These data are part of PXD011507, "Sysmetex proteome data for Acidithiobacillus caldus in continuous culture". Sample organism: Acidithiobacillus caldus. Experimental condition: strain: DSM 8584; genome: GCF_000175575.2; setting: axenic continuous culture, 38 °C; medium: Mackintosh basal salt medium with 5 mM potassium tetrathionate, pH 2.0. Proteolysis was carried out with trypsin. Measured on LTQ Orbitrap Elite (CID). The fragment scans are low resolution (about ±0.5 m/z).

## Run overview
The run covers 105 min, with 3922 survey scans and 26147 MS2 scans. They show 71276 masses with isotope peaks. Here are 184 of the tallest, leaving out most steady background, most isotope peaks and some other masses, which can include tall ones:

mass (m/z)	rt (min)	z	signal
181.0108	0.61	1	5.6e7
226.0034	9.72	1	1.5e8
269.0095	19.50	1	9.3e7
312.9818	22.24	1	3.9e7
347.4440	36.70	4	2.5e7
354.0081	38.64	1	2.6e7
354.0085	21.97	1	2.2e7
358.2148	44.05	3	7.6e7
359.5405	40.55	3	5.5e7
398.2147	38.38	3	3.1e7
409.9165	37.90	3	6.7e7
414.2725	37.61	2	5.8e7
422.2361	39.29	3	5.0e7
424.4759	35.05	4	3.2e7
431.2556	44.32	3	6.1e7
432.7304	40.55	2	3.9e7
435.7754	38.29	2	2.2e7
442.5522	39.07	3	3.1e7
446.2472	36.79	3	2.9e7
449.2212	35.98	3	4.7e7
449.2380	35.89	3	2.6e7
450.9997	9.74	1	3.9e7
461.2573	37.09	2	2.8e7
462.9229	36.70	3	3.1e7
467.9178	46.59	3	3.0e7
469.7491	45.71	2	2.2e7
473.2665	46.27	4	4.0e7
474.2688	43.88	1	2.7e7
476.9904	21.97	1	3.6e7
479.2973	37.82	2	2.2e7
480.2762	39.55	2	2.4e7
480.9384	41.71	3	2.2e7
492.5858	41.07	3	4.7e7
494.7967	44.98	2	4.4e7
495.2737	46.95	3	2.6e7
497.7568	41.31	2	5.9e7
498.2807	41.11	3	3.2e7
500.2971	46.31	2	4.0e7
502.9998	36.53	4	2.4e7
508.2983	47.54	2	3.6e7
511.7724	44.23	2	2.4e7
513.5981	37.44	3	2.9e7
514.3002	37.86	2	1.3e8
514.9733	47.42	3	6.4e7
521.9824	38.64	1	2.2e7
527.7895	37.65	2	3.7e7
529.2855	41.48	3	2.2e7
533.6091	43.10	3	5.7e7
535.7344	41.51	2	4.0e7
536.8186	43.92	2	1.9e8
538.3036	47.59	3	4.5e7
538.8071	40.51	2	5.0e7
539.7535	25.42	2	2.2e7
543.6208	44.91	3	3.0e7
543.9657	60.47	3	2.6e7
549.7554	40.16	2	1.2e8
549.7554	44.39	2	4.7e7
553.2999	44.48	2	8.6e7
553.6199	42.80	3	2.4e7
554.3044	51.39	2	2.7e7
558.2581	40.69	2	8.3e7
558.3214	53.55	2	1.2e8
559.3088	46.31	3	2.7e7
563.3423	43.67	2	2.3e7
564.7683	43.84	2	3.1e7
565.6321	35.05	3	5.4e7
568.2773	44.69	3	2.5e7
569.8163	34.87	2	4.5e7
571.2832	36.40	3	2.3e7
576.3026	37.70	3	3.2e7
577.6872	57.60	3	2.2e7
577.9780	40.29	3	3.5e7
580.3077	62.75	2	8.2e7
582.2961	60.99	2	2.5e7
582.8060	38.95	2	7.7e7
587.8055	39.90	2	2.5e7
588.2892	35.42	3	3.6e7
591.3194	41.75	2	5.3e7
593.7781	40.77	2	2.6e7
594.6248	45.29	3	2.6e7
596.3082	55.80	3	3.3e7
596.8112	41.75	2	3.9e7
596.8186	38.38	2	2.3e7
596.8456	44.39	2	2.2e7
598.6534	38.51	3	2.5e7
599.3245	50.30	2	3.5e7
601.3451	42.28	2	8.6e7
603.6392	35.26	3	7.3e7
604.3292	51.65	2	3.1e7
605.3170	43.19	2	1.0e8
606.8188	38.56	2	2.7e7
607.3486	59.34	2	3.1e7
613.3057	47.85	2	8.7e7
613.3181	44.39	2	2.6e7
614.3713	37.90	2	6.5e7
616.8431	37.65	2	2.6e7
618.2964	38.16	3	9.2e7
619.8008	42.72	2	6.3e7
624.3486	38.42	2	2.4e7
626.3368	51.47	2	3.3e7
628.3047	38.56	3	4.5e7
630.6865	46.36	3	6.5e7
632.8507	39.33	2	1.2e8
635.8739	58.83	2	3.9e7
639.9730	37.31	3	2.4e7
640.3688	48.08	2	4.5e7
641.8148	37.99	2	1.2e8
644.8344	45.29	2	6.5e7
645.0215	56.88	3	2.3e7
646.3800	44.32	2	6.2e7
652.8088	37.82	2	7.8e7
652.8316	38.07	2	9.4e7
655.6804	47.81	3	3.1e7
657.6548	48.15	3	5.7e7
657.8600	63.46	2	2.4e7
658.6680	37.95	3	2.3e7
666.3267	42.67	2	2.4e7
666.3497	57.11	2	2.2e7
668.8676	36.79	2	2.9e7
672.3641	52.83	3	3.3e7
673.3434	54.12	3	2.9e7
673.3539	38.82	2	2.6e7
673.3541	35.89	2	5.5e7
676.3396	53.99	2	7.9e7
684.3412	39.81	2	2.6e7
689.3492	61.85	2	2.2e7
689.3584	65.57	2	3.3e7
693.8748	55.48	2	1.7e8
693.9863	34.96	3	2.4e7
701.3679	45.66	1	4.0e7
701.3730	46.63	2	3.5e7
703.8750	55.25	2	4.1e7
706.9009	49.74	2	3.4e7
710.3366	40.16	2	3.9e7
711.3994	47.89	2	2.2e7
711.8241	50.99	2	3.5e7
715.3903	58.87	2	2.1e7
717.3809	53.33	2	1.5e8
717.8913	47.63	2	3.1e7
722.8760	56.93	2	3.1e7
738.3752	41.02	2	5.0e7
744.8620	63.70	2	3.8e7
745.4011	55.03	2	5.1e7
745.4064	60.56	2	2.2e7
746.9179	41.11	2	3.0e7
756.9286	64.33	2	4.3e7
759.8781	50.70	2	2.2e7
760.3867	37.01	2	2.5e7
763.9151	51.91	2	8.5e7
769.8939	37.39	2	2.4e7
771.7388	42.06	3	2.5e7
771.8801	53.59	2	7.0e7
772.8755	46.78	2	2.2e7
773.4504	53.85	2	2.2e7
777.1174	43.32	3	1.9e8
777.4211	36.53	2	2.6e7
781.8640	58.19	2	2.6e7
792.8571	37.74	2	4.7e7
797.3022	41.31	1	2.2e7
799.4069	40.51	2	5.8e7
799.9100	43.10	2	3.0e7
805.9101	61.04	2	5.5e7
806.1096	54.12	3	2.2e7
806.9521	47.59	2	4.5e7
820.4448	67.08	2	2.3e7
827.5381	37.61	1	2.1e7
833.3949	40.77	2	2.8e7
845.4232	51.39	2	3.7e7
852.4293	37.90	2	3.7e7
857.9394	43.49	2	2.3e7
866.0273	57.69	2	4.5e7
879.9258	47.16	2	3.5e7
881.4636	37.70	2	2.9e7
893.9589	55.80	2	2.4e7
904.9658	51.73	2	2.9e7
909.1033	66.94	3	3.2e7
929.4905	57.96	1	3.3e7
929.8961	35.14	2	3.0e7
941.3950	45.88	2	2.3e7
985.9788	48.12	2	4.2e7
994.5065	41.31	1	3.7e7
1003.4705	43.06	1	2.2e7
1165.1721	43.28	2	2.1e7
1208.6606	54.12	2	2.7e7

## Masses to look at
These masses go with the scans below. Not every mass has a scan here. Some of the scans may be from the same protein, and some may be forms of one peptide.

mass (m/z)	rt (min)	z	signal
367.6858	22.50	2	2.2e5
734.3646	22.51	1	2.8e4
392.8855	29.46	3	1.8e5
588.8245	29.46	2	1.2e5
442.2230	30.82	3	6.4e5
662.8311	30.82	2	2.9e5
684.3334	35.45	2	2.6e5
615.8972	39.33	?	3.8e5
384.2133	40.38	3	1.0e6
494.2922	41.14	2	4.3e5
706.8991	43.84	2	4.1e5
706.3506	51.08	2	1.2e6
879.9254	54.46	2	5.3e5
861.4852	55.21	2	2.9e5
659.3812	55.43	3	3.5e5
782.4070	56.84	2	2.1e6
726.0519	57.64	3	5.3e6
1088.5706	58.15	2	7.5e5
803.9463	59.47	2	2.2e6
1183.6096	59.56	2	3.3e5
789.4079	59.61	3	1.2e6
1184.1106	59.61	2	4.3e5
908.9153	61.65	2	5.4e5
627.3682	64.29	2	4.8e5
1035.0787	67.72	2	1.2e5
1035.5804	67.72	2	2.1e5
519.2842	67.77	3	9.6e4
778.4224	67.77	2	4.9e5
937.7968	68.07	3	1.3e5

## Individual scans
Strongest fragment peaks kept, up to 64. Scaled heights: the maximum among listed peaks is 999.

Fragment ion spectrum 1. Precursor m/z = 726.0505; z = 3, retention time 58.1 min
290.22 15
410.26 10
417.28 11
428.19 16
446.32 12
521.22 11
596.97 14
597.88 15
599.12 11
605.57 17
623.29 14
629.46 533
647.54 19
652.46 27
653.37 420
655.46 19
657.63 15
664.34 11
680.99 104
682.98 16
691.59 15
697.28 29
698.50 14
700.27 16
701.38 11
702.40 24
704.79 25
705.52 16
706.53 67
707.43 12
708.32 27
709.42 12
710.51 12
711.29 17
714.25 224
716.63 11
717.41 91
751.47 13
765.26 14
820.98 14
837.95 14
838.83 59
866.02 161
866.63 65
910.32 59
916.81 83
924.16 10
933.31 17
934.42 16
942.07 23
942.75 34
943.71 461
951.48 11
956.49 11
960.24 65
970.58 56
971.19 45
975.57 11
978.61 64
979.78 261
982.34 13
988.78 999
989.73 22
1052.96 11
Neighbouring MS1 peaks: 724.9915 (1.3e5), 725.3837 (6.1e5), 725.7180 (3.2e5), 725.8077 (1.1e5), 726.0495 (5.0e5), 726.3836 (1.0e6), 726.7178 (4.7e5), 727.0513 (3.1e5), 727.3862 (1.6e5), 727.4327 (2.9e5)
Putative IDs:
#1 SLGSTPAALIAGRDTLDQDFK [confident]
Source protein: Outer-membrane lipoprotein carrier protein (lolA, A0A1E7YSR3)
Identified fragments:
652.46,y_5
866.63,y_7
866.02,y_16++
916.81,y_17++
960.24,y_18++
988.78,y_19++
706.53,b_15++
942.07,b_19++
680.99,y_12-H2O++
979.78,y_19-H2O++

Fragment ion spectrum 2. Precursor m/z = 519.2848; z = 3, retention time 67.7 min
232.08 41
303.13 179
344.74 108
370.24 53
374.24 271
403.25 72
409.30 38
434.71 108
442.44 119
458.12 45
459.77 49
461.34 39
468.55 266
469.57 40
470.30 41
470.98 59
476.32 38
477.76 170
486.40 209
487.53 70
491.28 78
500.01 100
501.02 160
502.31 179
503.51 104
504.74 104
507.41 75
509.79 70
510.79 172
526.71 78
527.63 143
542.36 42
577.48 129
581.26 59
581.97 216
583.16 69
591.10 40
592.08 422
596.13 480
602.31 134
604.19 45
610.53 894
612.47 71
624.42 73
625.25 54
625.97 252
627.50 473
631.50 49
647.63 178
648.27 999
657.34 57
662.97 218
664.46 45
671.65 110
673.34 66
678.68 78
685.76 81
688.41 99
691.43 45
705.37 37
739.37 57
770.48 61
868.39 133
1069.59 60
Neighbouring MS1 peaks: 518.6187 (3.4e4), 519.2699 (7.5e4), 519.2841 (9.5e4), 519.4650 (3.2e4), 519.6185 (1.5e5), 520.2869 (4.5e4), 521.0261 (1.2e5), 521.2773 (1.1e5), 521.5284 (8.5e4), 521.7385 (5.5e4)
Putative IDs:
#1 ISPTEEIIADIAAGR [fairly confident]
Source protein: 3,4-dihydroxy-2-butanone 4-phosphate synthase (ribB, A0A1E7YLG3)
Identified fragments:
232.08,y_2
303.13,y_3
374.24,y_4
602.31,y_6
673.34,y_7
657.34,b_6
770.48,b_7
442.44,b_8++
477.76,b_9++
1069.59,b_10
592.08,b_11++
627.50,b_12++
662.97,b_13++
691.43,b_14++
470.30,y_5-NH3

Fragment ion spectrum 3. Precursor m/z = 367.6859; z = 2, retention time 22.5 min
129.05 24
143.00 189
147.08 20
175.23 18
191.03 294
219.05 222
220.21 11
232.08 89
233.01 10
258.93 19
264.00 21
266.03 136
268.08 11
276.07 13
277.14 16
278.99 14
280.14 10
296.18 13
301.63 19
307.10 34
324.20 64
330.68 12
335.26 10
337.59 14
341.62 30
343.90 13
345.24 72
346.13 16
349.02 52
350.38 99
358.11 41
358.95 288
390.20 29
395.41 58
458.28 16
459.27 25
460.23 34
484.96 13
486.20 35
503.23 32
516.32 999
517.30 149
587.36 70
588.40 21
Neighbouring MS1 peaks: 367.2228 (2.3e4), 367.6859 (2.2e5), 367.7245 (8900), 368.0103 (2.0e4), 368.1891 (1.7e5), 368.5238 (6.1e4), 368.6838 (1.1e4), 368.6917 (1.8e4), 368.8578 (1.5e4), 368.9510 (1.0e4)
Putative IDs:
#1 SMGNIGR [confident]
Source protein: Heavy metal-binding domain-containing protein (BAE27_15630, A0A1E7YIQ0)
Identified fragments:
232.08,y_2
345.24,y_3
459.27,y_4
516.32,y_5
324.20,y_6++
219.05,b_2
390.20,b_4
503.23,b_5
486.20,b_5-NH3
191.03,a_2
358.95,p-H2O++
517.30,y_5 M+1

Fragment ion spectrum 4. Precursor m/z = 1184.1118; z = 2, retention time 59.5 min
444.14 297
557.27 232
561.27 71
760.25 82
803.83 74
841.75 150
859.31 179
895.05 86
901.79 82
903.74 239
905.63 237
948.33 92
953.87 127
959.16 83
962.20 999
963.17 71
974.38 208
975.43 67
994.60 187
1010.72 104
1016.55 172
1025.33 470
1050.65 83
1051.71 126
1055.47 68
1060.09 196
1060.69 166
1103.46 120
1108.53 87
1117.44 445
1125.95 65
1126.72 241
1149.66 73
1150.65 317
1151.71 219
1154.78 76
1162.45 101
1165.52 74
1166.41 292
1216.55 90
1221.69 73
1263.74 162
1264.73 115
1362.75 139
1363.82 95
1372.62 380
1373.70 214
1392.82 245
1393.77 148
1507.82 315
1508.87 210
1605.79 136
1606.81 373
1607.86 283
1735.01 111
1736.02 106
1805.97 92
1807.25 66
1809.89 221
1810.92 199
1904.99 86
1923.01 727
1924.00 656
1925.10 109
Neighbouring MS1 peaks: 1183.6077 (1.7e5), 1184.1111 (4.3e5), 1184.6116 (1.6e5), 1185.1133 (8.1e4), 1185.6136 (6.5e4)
Putative IDs:
#1 AMDGADAKVDELRPQLVLPVND as its M+1 isotope [confident]
Source protein: Heavy metal-binding domain-containing protein (BAE27_15630, A0A1E7YIQ0)
Identified fragments:
444.14,y_4
557.27,y_5
994.60,y_9
1150.65,y_10
1263.74,y_11
1392.82,y_12
1507.82,y_13
1606.81,y_14
803.83,y_14++
1735.01,y_15
1805.97,y_16
903.74,y_16++
1025.33,y_19++
561.27,b_6
760.25,b_8
859.31,b_9
974.38,b_10
1103.46,b_11
1216.55,b_12
1372.62,b_13
1809.89,b_17
905.63,b_17++
1923.01,b_18
962.20,b_18++
1010.72,b_19++
1060.09,b_20++
1117.44,b_21++
1904.99,b_18-H2O
975.43,b_10 M+1
1151.71,y_10 M+1
1264.73,y_11 M+1
1373.70,b_13 M+1
1393.77,y_12 M+1
1508.87,y_13 M+1
1607.86,y_14 M+1
1736.02,y_15 M+1
1810.92,b_17 M+1
1924.00,b_18 M+1

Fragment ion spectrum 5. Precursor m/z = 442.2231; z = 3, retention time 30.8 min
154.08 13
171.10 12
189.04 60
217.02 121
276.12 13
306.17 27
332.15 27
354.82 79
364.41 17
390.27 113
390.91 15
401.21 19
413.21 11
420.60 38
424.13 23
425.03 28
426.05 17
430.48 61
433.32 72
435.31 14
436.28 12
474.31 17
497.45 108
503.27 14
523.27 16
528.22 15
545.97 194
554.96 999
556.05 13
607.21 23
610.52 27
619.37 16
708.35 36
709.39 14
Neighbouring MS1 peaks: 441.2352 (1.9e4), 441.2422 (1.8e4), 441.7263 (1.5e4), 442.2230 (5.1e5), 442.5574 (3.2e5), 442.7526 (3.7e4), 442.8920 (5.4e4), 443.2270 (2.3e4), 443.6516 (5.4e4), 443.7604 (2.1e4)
Putative IDs:
#1 SEDTLAPHAVER [confident]
Source protein: Heavy metal-binding domain-containing protein (BAE27_15630, A0A1E7YIQ0)
Identified fragments:
306.17,y_5++
708.35,y_6
354.82,y_6++
390.27,y_7++
497.45,y_9++
554.96,y_10++
217.02,b_2
332.15,b_3
433.32,b_4
610.52,y_11-H2O++
189.04,a_2
545.97,y_10-H2O++ or b_5
709.39,y_6 M+1

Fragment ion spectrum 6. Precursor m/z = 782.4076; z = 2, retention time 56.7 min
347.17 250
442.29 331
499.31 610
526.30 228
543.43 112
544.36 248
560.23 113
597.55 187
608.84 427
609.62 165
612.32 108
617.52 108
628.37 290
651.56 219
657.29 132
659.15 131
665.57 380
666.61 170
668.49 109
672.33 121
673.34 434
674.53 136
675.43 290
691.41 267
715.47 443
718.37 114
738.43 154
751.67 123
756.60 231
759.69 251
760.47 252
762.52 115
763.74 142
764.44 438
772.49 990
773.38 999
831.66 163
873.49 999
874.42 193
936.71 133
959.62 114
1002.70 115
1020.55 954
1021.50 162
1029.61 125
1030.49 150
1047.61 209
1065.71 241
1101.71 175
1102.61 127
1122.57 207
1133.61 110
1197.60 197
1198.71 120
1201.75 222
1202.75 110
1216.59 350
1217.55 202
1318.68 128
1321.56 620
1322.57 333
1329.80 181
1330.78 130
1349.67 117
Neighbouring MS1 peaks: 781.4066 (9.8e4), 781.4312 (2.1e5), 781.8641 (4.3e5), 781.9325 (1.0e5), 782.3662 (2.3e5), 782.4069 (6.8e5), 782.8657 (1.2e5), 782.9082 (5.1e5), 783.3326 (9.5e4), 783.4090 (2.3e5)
Putative IDs:
#1 TLTDLFTGSEGPVAR [confident]
Source protein: 3,4-dihydroxy-2-butanone 4-phosphate synthase (ribB, A0A1E7YLG3)
Identified fragments:
442.29,y_4
499.31,y_5
628.37,y_6
715.47,y_7
772.49,y_8
873.49,y_9
1020.55,y_10
1133.61,y_11
1349.67,y_13
675.43,y_13++
544.36,b_5
691.41,b_6
1122.57,b_11
1318.68,b_13
526.30,b_5-H2O
673.34,b_6-H2O
1047.61,b_10-H2O
773.38,p-H2O++
674.53,b_6-H2O M+1
874.42,y_9 M+1
1021.50,y_10 M+1

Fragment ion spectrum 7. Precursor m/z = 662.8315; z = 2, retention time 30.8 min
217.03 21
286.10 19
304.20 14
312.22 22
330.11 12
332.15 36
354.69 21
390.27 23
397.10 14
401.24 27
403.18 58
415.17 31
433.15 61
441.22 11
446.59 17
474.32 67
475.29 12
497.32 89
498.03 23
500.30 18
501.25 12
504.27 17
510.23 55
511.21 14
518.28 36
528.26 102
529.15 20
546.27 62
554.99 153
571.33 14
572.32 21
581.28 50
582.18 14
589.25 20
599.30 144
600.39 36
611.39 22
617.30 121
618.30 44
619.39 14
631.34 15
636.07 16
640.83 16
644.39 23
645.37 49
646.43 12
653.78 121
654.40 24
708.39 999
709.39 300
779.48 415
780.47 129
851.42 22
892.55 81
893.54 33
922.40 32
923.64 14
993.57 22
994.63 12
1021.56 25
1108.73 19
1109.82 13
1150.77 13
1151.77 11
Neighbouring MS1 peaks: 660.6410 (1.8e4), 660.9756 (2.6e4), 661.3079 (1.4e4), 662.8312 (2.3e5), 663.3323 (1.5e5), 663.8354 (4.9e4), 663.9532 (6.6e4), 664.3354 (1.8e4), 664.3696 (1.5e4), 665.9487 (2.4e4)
Same neutral mass as scan 5, at another charge and at about the same time. Recurring here: scan 5's b_2, b_3, b_4, y_6, y_6++, y_7++, y_9++ and y_10++.
Putative IDs:
#1 SEDTLAPHAVER [confident]
Source protein: Heavy metal-binding domain-containing protein (BAE27_15630, A0A1E7YIQ0)
Identified fragments:
403.18,y_3
474.32,y_4
611.39,y_5
708.39,y_6
354.69,y_6++
779.48,y_7
390.27,y_7++
892.55,y_8
993.57,y_9
497.32,y_9++
554.99,y_10++
217.03,b_2
332.15,b_3
433.15,b_4
546.27,b_5
617.30,b_6
851.42,b_8
922.40,b_9
1021.56,b_10
415.17,b_4-H2O
528.26,b_5-H2O
599.30,b_6-H2O
518.28,a_5
589.25,a_6
653.78,p-H2O++
475.29,y_4 M+1
529.15,b_5-H2O M+1
600.39,b_6-H2O M+1
618.30,b_6 M+1
709.39,y_6 M+1
780.47,y_7 M+1
893.54,y_8 M+1
994.63,y_9 M+1

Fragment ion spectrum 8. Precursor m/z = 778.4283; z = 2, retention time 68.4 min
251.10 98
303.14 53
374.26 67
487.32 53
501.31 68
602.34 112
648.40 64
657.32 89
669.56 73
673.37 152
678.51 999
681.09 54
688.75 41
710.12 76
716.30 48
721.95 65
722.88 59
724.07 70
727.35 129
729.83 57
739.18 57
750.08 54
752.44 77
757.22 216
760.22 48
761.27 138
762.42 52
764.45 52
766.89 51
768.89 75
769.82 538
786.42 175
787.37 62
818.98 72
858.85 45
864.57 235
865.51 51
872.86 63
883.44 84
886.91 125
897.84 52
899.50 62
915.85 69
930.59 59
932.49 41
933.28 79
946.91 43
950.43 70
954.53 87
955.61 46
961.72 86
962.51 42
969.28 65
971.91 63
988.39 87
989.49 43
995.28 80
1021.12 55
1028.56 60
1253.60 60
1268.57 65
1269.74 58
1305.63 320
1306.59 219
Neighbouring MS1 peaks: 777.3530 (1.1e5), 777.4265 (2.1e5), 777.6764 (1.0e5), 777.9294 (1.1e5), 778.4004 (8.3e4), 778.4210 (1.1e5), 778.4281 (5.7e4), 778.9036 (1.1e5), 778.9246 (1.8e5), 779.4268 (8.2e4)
Same neutral mass as scan 2, in a different charge state. Shared peaks include scan 2's b_6, y_3, y_4, y_6 and y_7.
Putative IDs:
#1 ISPTEEIIADIAAGR [fairly confident]
Source protein: 3,4-dihydroxy-2-butanone 4-phosphate synthase (ribB, A0A1E7YLG3)
Identified fragments:
303.14,y_3
374.26,y_4
487.32,y_5
602.34,y_6
673.37,y_7
786.42,y_8
899.50,y_9
1028.56,y_10
678.51,y_13++
721.95,y_14++
657.32,b_6
883.44,b_8
954.53,b_9
1253.60,b_12
752.44,b_7-H2O
769.82,p-H2O++
787.37,y_8 M+1
955.61,b_9 M+1

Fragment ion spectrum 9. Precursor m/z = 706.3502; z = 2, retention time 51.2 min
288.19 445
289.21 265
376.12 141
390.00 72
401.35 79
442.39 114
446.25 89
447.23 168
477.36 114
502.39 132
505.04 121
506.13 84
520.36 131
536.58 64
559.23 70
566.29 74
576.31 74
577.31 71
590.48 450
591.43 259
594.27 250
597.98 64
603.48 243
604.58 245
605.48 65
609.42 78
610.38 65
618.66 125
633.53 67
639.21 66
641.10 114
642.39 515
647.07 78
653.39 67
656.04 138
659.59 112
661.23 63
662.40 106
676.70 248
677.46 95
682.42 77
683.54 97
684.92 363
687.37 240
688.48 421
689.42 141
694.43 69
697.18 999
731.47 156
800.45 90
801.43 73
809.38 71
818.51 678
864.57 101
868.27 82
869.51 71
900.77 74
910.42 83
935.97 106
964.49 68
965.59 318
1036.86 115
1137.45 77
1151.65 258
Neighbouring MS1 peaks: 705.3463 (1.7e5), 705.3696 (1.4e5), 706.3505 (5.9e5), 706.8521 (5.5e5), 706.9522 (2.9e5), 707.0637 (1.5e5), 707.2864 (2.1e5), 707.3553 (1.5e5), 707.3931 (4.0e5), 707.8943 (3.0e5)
Putative IDs:
#1 MEDAFSQTTLLR [confident]
Source protein: Outer-membrane lipoprotein carrier protein (lolA, A0A1E7YSR3)
Identified fragments:
288.19,y_2
401.35,y_3
502.39,y_4
603.48,y_5
731.47,y_6
818.51,y_7
965.59,y_8
1151.65,y_10
641.10,y_11++
376.12,b_3
447.23,b_4
594.27,b_5
809.38,b_7
910.42,b_8
800.45,y_7-H2O
566.29,a_5
653.39,a_6
697.18,p-H2O++

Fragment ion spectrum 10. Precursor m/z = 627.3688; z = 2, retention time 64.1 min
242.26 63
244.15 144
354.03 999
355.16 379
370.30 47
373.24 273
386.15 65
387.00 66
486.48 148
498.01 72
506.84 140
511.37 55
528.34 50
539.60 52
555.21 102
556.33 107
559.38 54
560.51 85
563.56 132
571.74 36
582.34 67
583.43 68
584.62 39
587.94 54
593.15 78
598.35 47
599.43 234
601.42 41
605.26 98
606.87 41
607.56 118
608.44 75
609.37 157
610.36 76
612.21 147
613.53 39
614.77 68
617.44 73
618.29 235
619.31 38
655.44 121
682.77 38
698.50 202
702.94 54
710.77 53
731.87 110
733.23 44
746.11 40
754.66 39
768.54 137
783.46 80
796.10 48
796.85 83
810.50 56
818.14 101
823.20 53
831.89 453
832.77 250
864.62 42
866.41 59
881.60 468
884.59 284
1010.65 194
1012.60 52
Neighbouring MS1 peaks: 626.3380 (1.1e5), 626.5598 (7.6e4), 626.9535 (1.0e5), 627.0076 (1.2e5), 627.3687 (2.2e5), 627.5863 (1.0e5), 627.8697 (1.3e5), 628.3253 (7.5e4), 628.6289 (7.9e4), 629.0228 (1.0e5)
Putative IDs:
#1 AGLQWVLLEPK [confident]
Source protein: Outer-membrane lipoprotein carrier protein (lolA, A0A1E7YSR3)
Identified fragments:
244.15,y_2
373.24,y_3
486.48,y_4
599.43,y_5
698.50,y_6
884.59,y_7
1012.60,y_8
506.84,y_8++
563.56,y_9++
242.26,b_3
370.30,b_4
556.33,b_5
655.44,b_6
768.54,b_7
881.60,b_8
1010.65,b_9
582.34,y_5-NH3
864.62,b_8-NH3
528.34,a_5
618.29,p-H2O++

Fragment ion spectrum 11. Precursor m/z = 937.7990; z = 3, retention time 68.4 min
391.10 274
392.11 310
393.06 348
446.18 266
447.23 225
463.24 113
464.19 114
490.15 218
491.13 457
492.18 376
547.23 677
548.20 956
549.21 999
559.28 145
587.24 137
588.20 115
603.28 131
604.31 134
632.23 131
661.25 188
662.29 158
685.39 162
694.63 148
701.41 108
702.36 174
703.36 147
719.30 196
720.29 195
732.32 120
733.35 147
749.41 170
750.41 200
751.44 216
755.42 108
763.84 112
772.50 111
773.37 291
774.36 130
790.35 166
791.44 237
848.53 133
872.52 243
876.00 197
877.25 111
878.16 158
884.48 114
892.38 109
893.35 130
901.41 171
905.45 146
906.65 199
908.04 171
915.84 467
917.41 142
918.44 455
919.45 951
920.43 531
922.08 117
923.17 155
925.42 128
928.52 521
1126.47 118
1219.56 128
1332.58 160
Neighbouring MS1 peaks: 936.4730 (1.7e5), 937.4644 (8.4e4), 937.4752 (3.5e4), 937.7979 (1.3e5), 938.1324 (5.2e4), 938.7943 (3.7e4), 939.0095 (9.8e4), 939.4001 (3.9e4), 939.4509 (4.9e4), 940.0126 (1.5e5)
Putative IDs:
#1 FFQDTHTVTADFSQEIANAQGEIIK as its M+1 isotope [leaning]
Source protein: Outer-membrane lipoprotein carrier protein (lolA, A0A1E7YSR3), if the peptide is right
Identified fragments:
559.28,y_5
872.52,y_8
918.44,y_17++
632.23,b_11++
749.41,b_13++
878.16,b_15++
1126.47,b_20++
1219.56,b_22++
925.42,y_9-H2O or b_16-H2O++
1332.58,b_24++ or y_24++

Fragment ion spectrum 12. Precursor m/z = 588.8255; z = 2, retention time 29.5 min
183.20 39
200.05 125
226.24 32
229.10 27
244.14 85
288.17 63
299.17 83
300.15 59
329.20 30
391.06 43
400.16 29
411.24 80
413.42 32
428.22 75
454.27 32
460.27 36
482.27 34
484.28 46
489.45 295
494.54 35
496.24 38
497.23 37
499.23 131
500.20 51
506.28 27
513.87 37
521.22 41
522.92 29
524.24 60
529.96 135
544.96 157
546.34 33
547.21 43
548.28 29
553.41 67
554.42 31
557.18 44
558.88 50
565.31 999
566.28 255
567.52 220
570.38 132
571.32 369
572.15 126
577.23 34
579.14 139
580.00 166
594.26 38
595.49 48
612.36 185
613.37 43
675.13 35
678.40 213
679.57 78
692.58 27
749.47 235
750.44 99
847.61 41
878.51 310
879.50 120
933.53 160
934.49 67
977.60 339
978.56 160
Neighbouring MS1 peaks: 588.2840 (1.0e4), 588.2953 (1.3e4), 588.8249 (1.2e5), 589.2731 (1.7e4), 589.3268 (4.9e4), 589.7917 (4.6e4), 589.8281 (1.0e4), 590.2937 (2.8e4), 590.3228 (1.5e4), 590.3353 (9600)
Putative IDs:
#1 AQVEALPSHPK [confident]
Source protein: 3,4-dihydroxy-2-butanone 4-phosphate synthase (ribB, A0A1E7YLG3)
Identified fragments:
244.14,y_2
565.31,y_5
678.40,y_6
749.47,y_7
878.51,y_8
977.60,y_9
489.45,y_9++
553.41,y_10++
200.05,b_2
299.17,b_3
428.22,b_4
499.23,b_5
612.36,b_6
933.53,b_9
226.24,y_2-H2O
547.21,y_5-H2O
183.20,b_2-NH3
411.24,b_4-NH3
482.27,b_5-NH3
594.26,b_6-H2O
400.16,a_4
580.00,p-H2O++
500.20,b_5 M+1
566.28,y_5 M+1
613.37,b_6 M+1
679.57,y_6 M+1
750.44,y_7 M+1
879.50,y_8 M+1
934.49,b_9 M+1
978.56,y_9 M+1

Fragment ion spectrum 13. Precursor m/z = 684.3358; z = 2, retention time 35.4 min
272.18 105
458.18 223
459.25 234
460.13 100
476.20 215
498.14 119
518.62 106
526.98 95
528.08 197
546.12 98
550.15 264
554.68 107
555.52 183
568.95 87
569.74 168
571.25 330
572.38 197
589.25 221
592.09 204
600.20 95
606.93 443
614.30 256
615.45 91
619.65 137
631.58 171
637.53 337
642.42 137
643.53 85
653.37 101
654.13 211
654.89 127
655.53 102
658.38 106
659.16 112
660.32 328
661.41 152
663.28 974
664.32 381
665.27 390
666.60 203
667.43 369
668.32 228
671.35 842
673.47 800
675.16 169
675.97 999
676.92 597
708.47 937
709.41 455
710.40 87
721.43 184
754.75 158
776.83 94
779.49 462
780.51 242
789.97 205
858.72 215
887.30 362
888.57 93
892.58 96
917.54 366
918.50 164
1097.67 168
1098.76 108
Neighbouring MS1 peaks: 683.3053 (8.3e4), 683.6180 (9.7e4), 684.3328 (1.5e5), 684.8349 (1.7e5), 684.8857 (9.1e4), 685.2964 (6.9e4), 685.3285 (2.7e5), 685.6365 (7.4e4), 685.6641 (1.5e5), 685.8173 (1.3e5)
Putative IDs: no reliable match

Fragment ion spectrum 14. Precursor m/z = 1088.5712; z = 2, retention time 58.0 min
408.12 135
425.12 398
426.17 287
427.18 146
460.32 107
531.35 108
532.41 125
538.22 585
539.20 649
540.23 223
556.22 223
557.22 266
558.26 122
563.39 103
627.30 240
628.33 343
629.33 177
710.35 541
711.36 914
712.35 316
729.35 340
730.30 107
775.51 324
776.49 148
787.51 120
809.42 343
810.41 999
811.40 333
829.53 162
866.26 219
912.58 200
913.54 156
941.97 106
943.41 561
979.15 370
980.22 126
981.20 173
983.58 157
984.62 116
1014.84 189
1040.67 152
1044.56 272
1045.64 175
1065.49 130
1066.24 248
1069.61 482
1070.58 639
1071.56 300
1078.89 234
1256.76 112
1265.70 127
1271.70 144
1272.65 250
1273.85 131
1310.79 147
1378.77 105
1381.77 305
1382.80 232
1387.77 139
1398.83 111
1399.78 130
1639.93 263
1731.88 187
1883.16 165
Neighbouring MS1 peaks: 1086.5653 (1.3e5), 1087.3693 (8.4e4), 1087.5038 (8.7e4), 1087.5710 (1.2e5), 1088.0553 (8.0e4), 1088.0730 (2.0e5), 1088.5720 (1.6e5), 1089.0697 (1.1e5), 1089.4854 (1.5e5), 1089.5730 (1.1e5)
Putative IDs:
#1 SLGSTPAALIAGRDTLDQDFK [fairly confident]
Source protein: Outer-membrane lipoprotein carrier protein (lolA, A0A1E7YSR3)
Identified fragments:
981.20,y_8
1265.70,y_11
1378.77,y_12
1310.79,b_14
1639.93,b_17
1883.16,b_19
941.97,b_19++
866.26,y_7 or y_16++

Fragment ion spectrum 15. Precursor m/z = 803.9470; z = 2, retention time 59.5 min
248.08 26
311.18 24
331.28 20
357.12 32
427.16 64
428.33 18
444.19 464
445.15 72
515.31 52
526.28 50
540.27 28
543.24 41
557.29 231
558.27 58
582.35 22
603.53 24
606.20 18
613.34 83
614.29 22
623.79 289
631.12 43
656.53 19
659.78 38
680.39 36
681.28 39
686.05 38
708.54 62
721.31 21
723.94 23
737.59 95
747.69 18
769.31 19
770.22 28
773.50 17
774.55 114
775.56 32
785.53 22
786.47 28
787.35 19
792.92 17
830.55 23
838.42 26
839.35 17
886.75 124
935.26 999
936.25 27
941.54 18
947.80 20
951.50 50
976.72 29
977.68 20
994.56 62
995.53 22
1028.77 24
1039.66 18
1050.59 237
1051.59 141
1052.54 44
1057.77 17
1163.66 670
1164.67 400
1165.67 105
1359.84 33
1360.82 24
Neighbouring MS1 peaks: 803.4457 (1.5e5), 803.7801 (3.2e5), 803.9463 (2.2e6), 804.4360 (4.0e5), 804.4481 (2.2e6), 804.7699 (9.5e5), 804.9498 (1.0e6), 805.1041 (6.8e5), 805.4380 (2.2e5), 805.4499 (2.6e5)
Putative IDs:
#1 VDELRPQLVLPVND [confident]
Source protein: Heavy metal-binding domain-containing protein (BAE27_15630, A0A1E7YIQ0)
Identified fragments:
248.08,y_2
444.19,y_4
557.29,y_5
994.56,y_9
613.34,b_5
838.42,b_7
951.50,b_8
1050.59,b_9
1163.66,b_10
1359.84,b_12
737.59,b_13++
427.16,y_4-NH3
540.27,y_5-NH3
623.79,y_11-H2O++ or y_11-NH3++
428.33,y_4-NH3 M+1
445.15,y_4 M+1
558.27,y_5 M+1
614.29,b_5 M+1
839.35,b_7 M+1
995.53,y_9 M+1
1051.59,b_9 M+1
1164.67,b_10 M+1
1360.82,b_12 M+1

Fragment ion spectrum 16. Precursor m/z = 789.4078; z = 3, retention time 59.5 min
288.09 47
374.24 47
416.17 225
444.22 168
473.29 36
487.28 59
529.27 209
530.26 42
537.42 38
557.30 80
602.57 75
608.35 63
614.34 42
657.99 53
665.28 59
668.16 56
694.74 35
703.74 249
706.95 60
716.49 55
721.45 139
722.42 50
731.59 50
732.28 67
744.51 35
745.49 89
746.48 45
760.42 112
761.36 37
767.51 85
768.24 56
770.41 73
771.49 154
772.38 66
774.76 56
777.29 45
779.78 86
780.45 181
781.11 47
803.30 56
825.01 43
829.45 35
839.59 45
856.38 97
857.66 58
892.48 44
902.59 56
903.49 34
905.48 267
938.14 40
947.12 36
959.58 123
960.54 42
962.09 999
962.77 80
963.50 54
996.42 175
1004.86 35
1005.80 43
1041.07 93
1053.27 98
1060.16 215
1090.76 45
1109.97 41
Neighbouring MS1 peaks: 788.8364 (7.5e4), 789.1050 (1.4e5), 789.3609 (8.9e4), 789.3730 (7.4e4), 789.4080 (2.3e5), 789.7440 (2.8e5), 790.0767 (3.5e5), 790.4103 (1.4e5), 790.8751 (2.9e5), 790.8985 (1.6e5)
Putative IDs:
#1 AMDGADAKVDELRPQLVLPVND [fairly confident]
Source protein: Heavy metal-binding domain-containing protein (BAE27_15630, A0A1E7YIQ0)
Identified fragments:
444.22,y_4
557.30,y_5
996.42,y_18++
760.42,b_8
856.38,b_16++
905.48,b_17++
962.09,b_18++
1060.16,b_20++
745.49,y_13-H2O++ or b_21+++
761.36,b_8 M+1

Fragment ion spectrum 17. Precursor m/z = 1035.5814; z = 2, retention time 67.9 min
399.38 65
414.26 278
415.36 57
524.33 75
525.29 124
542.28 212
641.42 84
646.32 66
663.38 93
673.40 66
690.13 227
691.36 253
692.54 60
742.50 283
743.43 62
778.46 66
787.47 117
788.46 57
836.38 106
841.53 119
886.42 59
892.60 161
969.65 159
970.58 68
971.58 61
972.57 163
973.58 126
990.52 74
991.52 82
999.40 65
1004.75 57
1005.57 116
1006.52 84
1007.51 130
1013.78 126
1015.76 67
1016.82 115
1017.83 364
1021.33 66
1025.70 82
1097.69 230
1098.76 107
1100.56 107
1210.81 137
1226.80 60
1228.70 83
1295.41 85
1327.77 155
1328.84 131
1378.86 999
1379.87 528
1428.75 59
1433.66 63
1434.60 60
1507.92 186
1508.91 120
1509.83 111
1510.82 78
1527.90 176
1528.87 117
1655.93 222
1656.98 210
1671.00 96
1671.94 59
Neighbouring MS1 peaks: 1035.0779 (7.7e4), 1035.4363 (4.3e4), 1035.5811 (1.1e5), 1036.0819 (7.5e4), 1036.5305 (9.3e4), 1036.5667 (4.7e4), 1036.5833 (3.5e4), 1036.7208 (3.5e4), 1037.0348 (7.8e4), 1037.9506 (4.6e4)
Putative IDs:
#1 VWLYEPALQQVTVQPLGK as its M+1 isotope [confident]
Source protein: Outer-membrane lipoprotein carrier protein (lolA, A0A1E7YSR3)
Identified fragments:
414.26,y_4
542.28,y_5
641.42,y_6
742.50,y_7
841.53,y_8
969.65,y_9
1097.69,y_10
1210.81,y_11
1378.86,y_13
690.13,y_13++
1507.92,y_14
1671.00,y_15
892.60,y_16++
399.38,b_3
691.36,b_5
788.46,b_6
972.57,b_8
1100.56,b_9
1228.70,b_10
1327.77,b_11
1428.75,b_12
1527.90,b_13
1655.93,b_14
524.33,y_5-H2O
525.29,y_5-NH3
673.40,b_5-H2O
663.38,a_5
415.36,y_4 M+1
692.54,b_5 M+1
743.43,y_7 M+1
970.58,y_9 M+1
973.58,b_8 M+1
1098.76,y_10 M+1
1328.84,b_11 M+1
1379.87,y_13 M+1
1508.91,y_14 M+1
1528.87,b_13 M+1
1656.98,b_14 M+1
1671.94,y_15 M+1

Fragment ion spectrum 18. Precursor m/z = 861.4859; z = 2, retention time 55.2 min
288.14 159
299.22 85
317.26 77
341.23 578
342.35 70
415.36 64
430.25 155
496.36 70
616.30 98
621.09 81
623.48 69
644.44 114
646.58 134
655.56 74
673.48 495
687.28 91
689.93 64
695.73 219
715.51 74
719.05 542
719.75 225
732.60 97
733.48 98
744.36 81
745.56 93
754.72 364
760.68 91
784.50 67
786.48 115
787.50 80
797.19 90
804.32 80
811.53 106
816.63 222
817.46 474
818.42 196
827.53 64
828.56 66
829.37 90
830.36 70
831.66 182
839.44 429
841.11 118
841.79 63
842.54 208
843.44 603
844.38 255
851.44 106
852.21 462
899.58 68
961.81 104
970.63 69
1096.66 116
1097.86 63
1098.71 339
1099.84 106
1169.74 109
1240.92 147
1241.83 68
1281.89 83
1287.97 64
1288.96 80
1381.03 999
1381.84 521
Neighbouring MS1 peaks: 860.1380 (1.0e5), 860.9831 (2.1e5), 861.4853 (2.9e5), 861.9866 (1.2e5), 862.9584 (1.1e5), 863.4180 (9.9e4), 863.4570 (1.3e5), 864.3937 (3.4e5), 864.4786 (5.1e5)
Putative IDs:
#1 VNAPVAAHVFQFVPPK as its M+1 isotope [confident]
Source protein: Outer-membrane lipoprotein carrier protein (lolA, A0A1E7YSR3)
Identified fragments:
341.23,y_3
715.51,y_6
961.81,y_8
1098.71,y_9
1169.74,y_10
1240.92,y_11
621.09,y_11++
719.05,y_13++
754.72,y_14++
811.53,y_15++
623.48,b_7
760.68,b_8
1281.89,b_12
1381.03,b_13
841.79,b_9-H2O
842.54,b_9-NH3
831.66,a_9
852.21,p-H2O++
1099.84,y_9 M+1
1241.83,y_11 M+1
1381.84,b_13 M+1

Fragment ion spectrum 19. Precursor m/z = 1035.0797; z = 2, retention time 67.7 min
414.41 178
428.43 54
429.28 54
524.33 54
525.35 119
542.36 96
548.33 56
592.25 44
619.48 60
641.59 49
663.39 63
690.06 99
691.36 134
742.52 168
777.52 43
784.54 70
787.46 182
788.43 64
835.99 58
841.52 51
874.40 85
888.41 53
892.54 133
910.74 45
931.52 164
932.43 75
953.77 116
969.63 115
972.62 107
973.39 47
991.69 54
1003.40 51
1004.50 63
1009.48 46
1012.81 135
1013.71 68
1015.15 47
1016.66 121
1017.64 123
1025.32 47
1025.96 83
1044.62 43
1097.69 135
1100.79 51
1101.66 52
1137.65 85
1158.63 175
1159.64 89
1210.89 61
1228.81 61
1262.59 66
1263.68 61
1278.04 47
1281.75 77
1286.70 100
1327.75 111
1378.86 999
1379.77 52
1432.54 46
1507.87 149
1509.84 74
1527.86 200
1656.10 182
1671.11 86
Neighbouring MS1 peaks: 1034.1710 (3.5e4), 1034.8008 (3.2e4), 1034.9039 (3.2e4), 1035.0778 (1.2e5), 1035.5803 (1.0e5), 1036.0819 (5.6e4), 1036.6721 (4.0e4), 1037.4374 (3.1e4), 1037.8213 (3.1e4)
Putative IDs:
#1 VWLYEPALQQVTVQPLGK [confident]
Source protein: Outer-membrane lipoprotein carrier protein (lolA, A0A1E7YSR3)
Identified fragments:
414.41,y_4
542.36,y_5
742.52,y_7
969.63,y_9
1097.69,y_10
1210.89,y_11
1281.75,y_12
1378.86,y_13
690.06,y_13++
1507.87,y_14
1671.11,y_15
835.99,y_15++
892.54,y_16++
691.36,b_5
788.43,b_6
972.62,b_8
1228.81,b_10
1327.75,b_11
1527.86,b_13
524.33,y_5-H2O
525.35,y_5-NH3
1509.84,b_13-H2O
663.39,a_5
1025.96,p-H2O++
1379.77,y_13 M+1

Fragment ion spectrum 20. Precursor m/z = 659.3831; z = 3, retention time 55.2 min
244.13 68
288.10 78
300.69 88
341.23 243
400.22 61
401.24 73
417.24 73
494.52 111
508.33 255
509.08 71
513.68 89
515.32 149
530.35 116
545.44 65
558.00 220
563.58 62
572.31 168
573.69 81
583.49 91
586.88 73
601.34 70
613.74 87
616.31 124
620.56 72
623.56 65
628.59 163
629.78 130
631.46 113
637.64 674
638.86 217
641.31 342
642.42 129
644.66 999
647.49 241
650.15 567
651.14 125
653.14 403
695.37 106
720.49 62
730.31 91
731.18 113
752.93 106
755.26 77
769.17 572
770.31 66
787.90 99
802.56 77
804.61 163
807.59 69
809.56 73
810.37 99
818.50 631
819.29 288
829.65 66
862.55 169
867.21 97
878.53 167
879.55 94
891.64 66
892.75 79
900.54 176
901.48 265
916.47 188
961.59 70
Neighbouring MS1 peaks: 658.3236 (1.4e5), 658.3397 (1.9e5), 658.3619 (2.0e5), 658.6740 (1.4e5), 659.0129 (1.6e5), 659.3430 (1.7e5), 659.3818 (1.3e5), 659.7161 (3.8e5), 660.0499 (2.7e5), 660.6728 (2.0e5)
Putative IDs:
#1 VRVNAPVAAHVFQFVPPK [fairly confident]
Source protein: Outer-membrane lipoprotein carrier protein (lolA, A0A1E7YSR3)
Identified fragments:
244.13,y_2
341.23,y_3
862.55,y_7
961.59,y_8
637.64,b_6
807.59,b_8
878.53,b_9
508.33,b_10++
558.00,b_11++
631.46,b_12++
695.37,b_13++
769.17,b_14++
818.50,b_15++
867.21,b_16++
809.56,b_15-H2O++
879.55,b_9 M+1

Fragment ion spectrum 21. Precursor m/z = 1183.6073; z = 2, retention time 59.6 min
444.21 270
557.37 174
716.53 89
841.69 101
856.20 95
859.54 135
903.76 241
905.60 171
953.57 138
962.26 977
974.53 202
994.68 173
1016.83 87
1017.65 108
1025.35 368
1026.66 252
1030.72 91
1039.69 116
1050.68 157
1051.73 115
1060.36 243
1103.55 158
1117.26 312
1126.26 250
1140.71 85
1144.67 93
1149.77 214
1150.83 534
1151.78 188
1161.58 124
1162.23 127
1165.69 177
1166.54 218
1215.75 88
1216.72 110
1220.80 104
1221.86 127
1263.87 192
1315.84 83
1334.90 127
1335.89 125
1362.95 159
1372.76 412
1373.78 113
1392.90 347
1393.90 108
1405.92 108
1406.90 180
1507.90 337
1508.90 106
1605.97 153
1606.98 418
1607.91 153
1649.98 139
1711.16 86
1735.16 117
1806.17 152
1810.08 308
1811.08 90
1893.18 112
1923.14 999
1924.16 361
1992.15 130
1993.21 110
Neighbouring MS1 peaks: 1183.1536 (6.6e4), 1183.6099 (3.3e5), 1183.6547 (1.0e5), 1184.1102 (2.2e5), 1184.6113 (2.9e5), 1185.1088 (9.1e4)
The same neutral mass as scan 16, at another charge and at about the same time. Shared peaks include that scan's b_16++, b_17++, b_18++, b_20++, y_4 and y_5.
Putative IDs:
#1 AMDGADAKVDELRPQLVLPVND [confident]
Source protein: Heavy metal-binding domain-containing protein (BAE27_15630, A0A1E7YIQ0)
Identified fragments:
444.21,y_4
557.37,y_5
994.68,y_9
1150.83,y_10
1263.87,y_11
1392.90,y_12
1507.90,y_13
1606.98,y_14
1735.16,y_15
1806.17,y_16
903.76,y_16++
1992.15,y_18
1025.35,y_19++
859.54,b_9
974.53,b_10
1103.55,b_11
1216.72,b_12
1372.76,b_13
856.20,b_16++
1810.08,b_17
905.60,b_17++
1923.14,b_18
962.26,b_18++
1060.36,b_20++
1117.26,b_21++
1151.78,y_10 M+1
1373.78,b_13 M+1
1393.90,y_12 M+1
1508.90,y_13 M+1
1607.91,y_14 M+1
1811.08,b_17 M+1
1924.16,b_18 M+1
1993.21,y_18 M+1

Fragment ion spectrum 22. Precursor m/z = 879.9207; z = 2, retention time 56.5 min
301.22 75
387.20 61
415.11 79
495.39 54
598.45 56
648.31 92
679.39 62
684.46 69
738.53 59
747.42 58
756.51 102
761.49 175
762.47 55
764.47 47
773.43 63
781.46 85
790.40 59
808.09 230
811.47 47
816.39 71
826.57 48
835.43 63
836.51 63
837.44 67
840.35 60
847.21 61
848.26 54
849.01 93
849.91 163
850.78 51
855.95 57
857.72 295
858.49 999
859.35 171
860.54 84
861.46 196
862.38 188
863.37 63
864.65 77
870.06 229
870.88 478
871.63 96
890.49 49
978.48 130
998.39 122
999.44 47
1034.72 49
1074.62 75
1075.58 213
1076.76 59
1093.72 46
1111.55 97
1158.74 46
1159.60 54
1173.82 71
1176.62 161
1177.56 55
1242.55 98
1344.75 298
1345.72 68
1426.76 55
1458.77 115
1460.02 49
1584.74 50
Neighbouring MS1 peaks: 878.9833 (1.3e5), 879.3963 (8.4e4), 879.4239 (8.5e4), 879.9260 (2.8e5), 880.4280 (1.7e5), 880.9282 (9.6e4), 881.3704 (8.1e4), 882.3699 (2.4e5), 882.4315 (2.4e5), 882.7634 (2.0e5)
Putative IDs: unidentified

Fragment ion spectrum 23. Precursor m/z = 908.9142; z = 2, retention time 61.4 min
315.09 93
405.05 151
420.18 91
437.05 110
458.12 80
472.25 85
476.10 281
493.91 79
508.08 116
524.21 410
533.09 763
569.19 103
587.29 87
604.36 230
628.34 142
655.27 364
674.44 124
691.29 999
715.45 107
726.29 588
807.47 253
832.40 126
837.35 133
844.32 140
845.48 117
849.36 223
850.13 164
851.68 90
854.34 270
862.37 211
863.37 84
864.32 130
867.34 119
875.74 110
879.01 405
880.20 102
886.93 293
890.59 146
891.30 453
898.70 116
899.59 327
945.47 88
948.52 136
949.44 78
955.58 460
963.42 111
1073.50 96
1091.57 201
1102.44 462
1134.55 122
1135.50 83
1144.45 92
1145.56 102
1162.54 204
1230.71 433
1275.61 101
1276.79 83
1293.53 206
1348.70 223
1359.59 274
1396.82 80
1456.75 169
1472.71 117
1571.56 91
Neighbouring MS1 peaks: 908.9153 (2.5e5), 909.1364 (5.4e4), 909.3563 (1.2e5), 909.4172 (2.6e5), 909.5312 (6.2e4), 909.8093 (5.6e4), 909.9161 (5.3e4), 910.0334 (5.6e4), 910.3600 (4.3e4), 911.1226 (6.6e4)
Putative IDs:
#1 NTELEQFTQAMYDAR [confident]
Source protein: Heavy metal-binding domain-containing protein (BAE27_15630, A0A1E7YIQ0)
Identified fragments:
524.21,y_4
655.27,y_5
726.29,y_6
854.34,y_7
955.58,y_8
1102.44,y_9
1230.71,y_10
1359.59,y_11
1472.71,y_12
458.12,b_4
587.29,b_5
715.45,b_6
862.37,b_7
963.42,b_8
1091.57,b_9
1162.54,b_10
1293.53,b_11
1456.75,b_12
1571.56,b_13
837.35,y_7-NH3
569.19,b_5-H2O
844.32,b_7-H2O
945.47,b_8-H2O
1073.50,b_9-H2O
1144.45,b_10-H2O
1145.56,b_10-NH3
1275.61,b_11-H2O
1134.55,a_10
899.59,p-H2O++
863.37,b_7 M+1
1276.79,b_11-H2O M+1

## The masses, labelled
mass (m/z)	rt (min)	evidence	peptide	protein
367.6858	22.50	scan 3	SMGNIGR	Heavy metal-binding domain-containing protein (A0A1E7YIQ0)
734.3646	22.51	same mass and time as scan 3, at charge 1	SMGNIGR	Heavy metal-binding domain-containing protein (A0A1E7YIQ0)
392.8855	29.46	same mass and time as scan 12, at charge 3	AQVEALPSHPK	ribB
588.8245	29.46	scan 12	AQVEALPSHPK	ribB
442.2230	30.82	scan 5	SEDTLAPHAVER	Heavy metal-binding domain-containing protein (A0A1E7YIQ0)
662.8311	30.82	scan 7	SEDTLAPHAVER	Heavy metal-binding domain-containing protein (A0A1E7YIQ0)
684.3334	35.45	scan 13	unassigned	-
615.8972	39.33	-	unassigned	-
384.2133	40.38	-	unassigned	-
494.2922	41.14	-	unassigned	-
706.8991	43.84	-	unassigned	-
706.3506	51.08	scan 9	MEDAFSQTTLLR	lolA
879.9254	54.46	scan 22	unassigned	-
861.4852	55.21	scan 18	VNAPVAAHVFQFVPPK as its M+1 isotope	lolA
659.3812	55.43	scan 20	VRVNAPVAAHVFQFVPPK	lolA
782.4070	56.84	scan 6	TLTDLFTGSEGPVAR	ribB
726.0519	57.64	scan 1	SLGSTPAALIAGRDTLDQDFK	lolA
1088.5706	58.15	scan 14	SLGSTPAALIAGRDTLDQDFK	lolA
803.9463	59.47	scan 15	VDELRPQLVLPVND	Heavy metal-binding domain-containing protein (A0A1E7YIQ0)
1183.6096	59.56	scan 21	AMDGADAKVDELRPQLVLPVND	Heavy metal-binding domain-containing protein (A0A1E7YIQ0)
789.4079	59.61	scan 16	AMDGADAKVDELRPQLVLPVND	Heavy metal-binding domain-containing protein (A0A1E7YIQ0)
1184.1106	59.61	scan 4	AMDGADAKVDELRPQLVLPVND as its M+1 isotope	Heavy metal-binding domain-containing protein (A0A1E7YIQ0)
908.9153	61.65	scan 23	NTELEQFTQAMYDAR	Heavy metal-binding domain-containing protein (A0A1E7YIQ0)
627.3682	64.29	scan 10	AGLQWVLLEPK	lolA
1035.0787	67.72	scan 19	VWLYEPALQQVTVQPLGK	lolA
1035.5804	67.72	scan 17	VWLYEPALQQVTVQPLGK as its M+1 isotope	lolA
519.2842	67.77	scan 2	ISPTEEIIADIAAGR	ribB
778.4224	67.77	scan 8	ISPTEEIIADIAAGR	ribB
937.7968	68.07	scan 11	FFQDTHTVTADFSQEIANAQGEIIK as its M+1 isotope (uncertain)	lolA, if the peptide is right

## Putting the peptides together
- Scans 1, 9, 10, 14, 17, 18, 19 and 20: 6 peptides of Outer-membrane lipoprotein carrier protein (lolA, A0A1E7YSR3). These scans cover residues 82-120, 128-138, 163-174 and 178-195 of its 203 residues. Scan 11 may belong here too.
- Scans 2, 6, 8 and 12: 3 peptides of 3,4-dihydroxy-2-butanone 4-phosphate synthase (ribB, A0A1E7YLG3). These scans cover residues 6-20, 262-276 and 303-313 of its 377 residues.
- Scans 3, 4, 5, 7, 15, 16, 21 and 23: 5 peptides of Heavy metal-binding domain-containing protein (BAE27_15630, A0A1E7YIQ0). These scans cover residues 2-13, 183-204 and 251-272 of its 272 residues.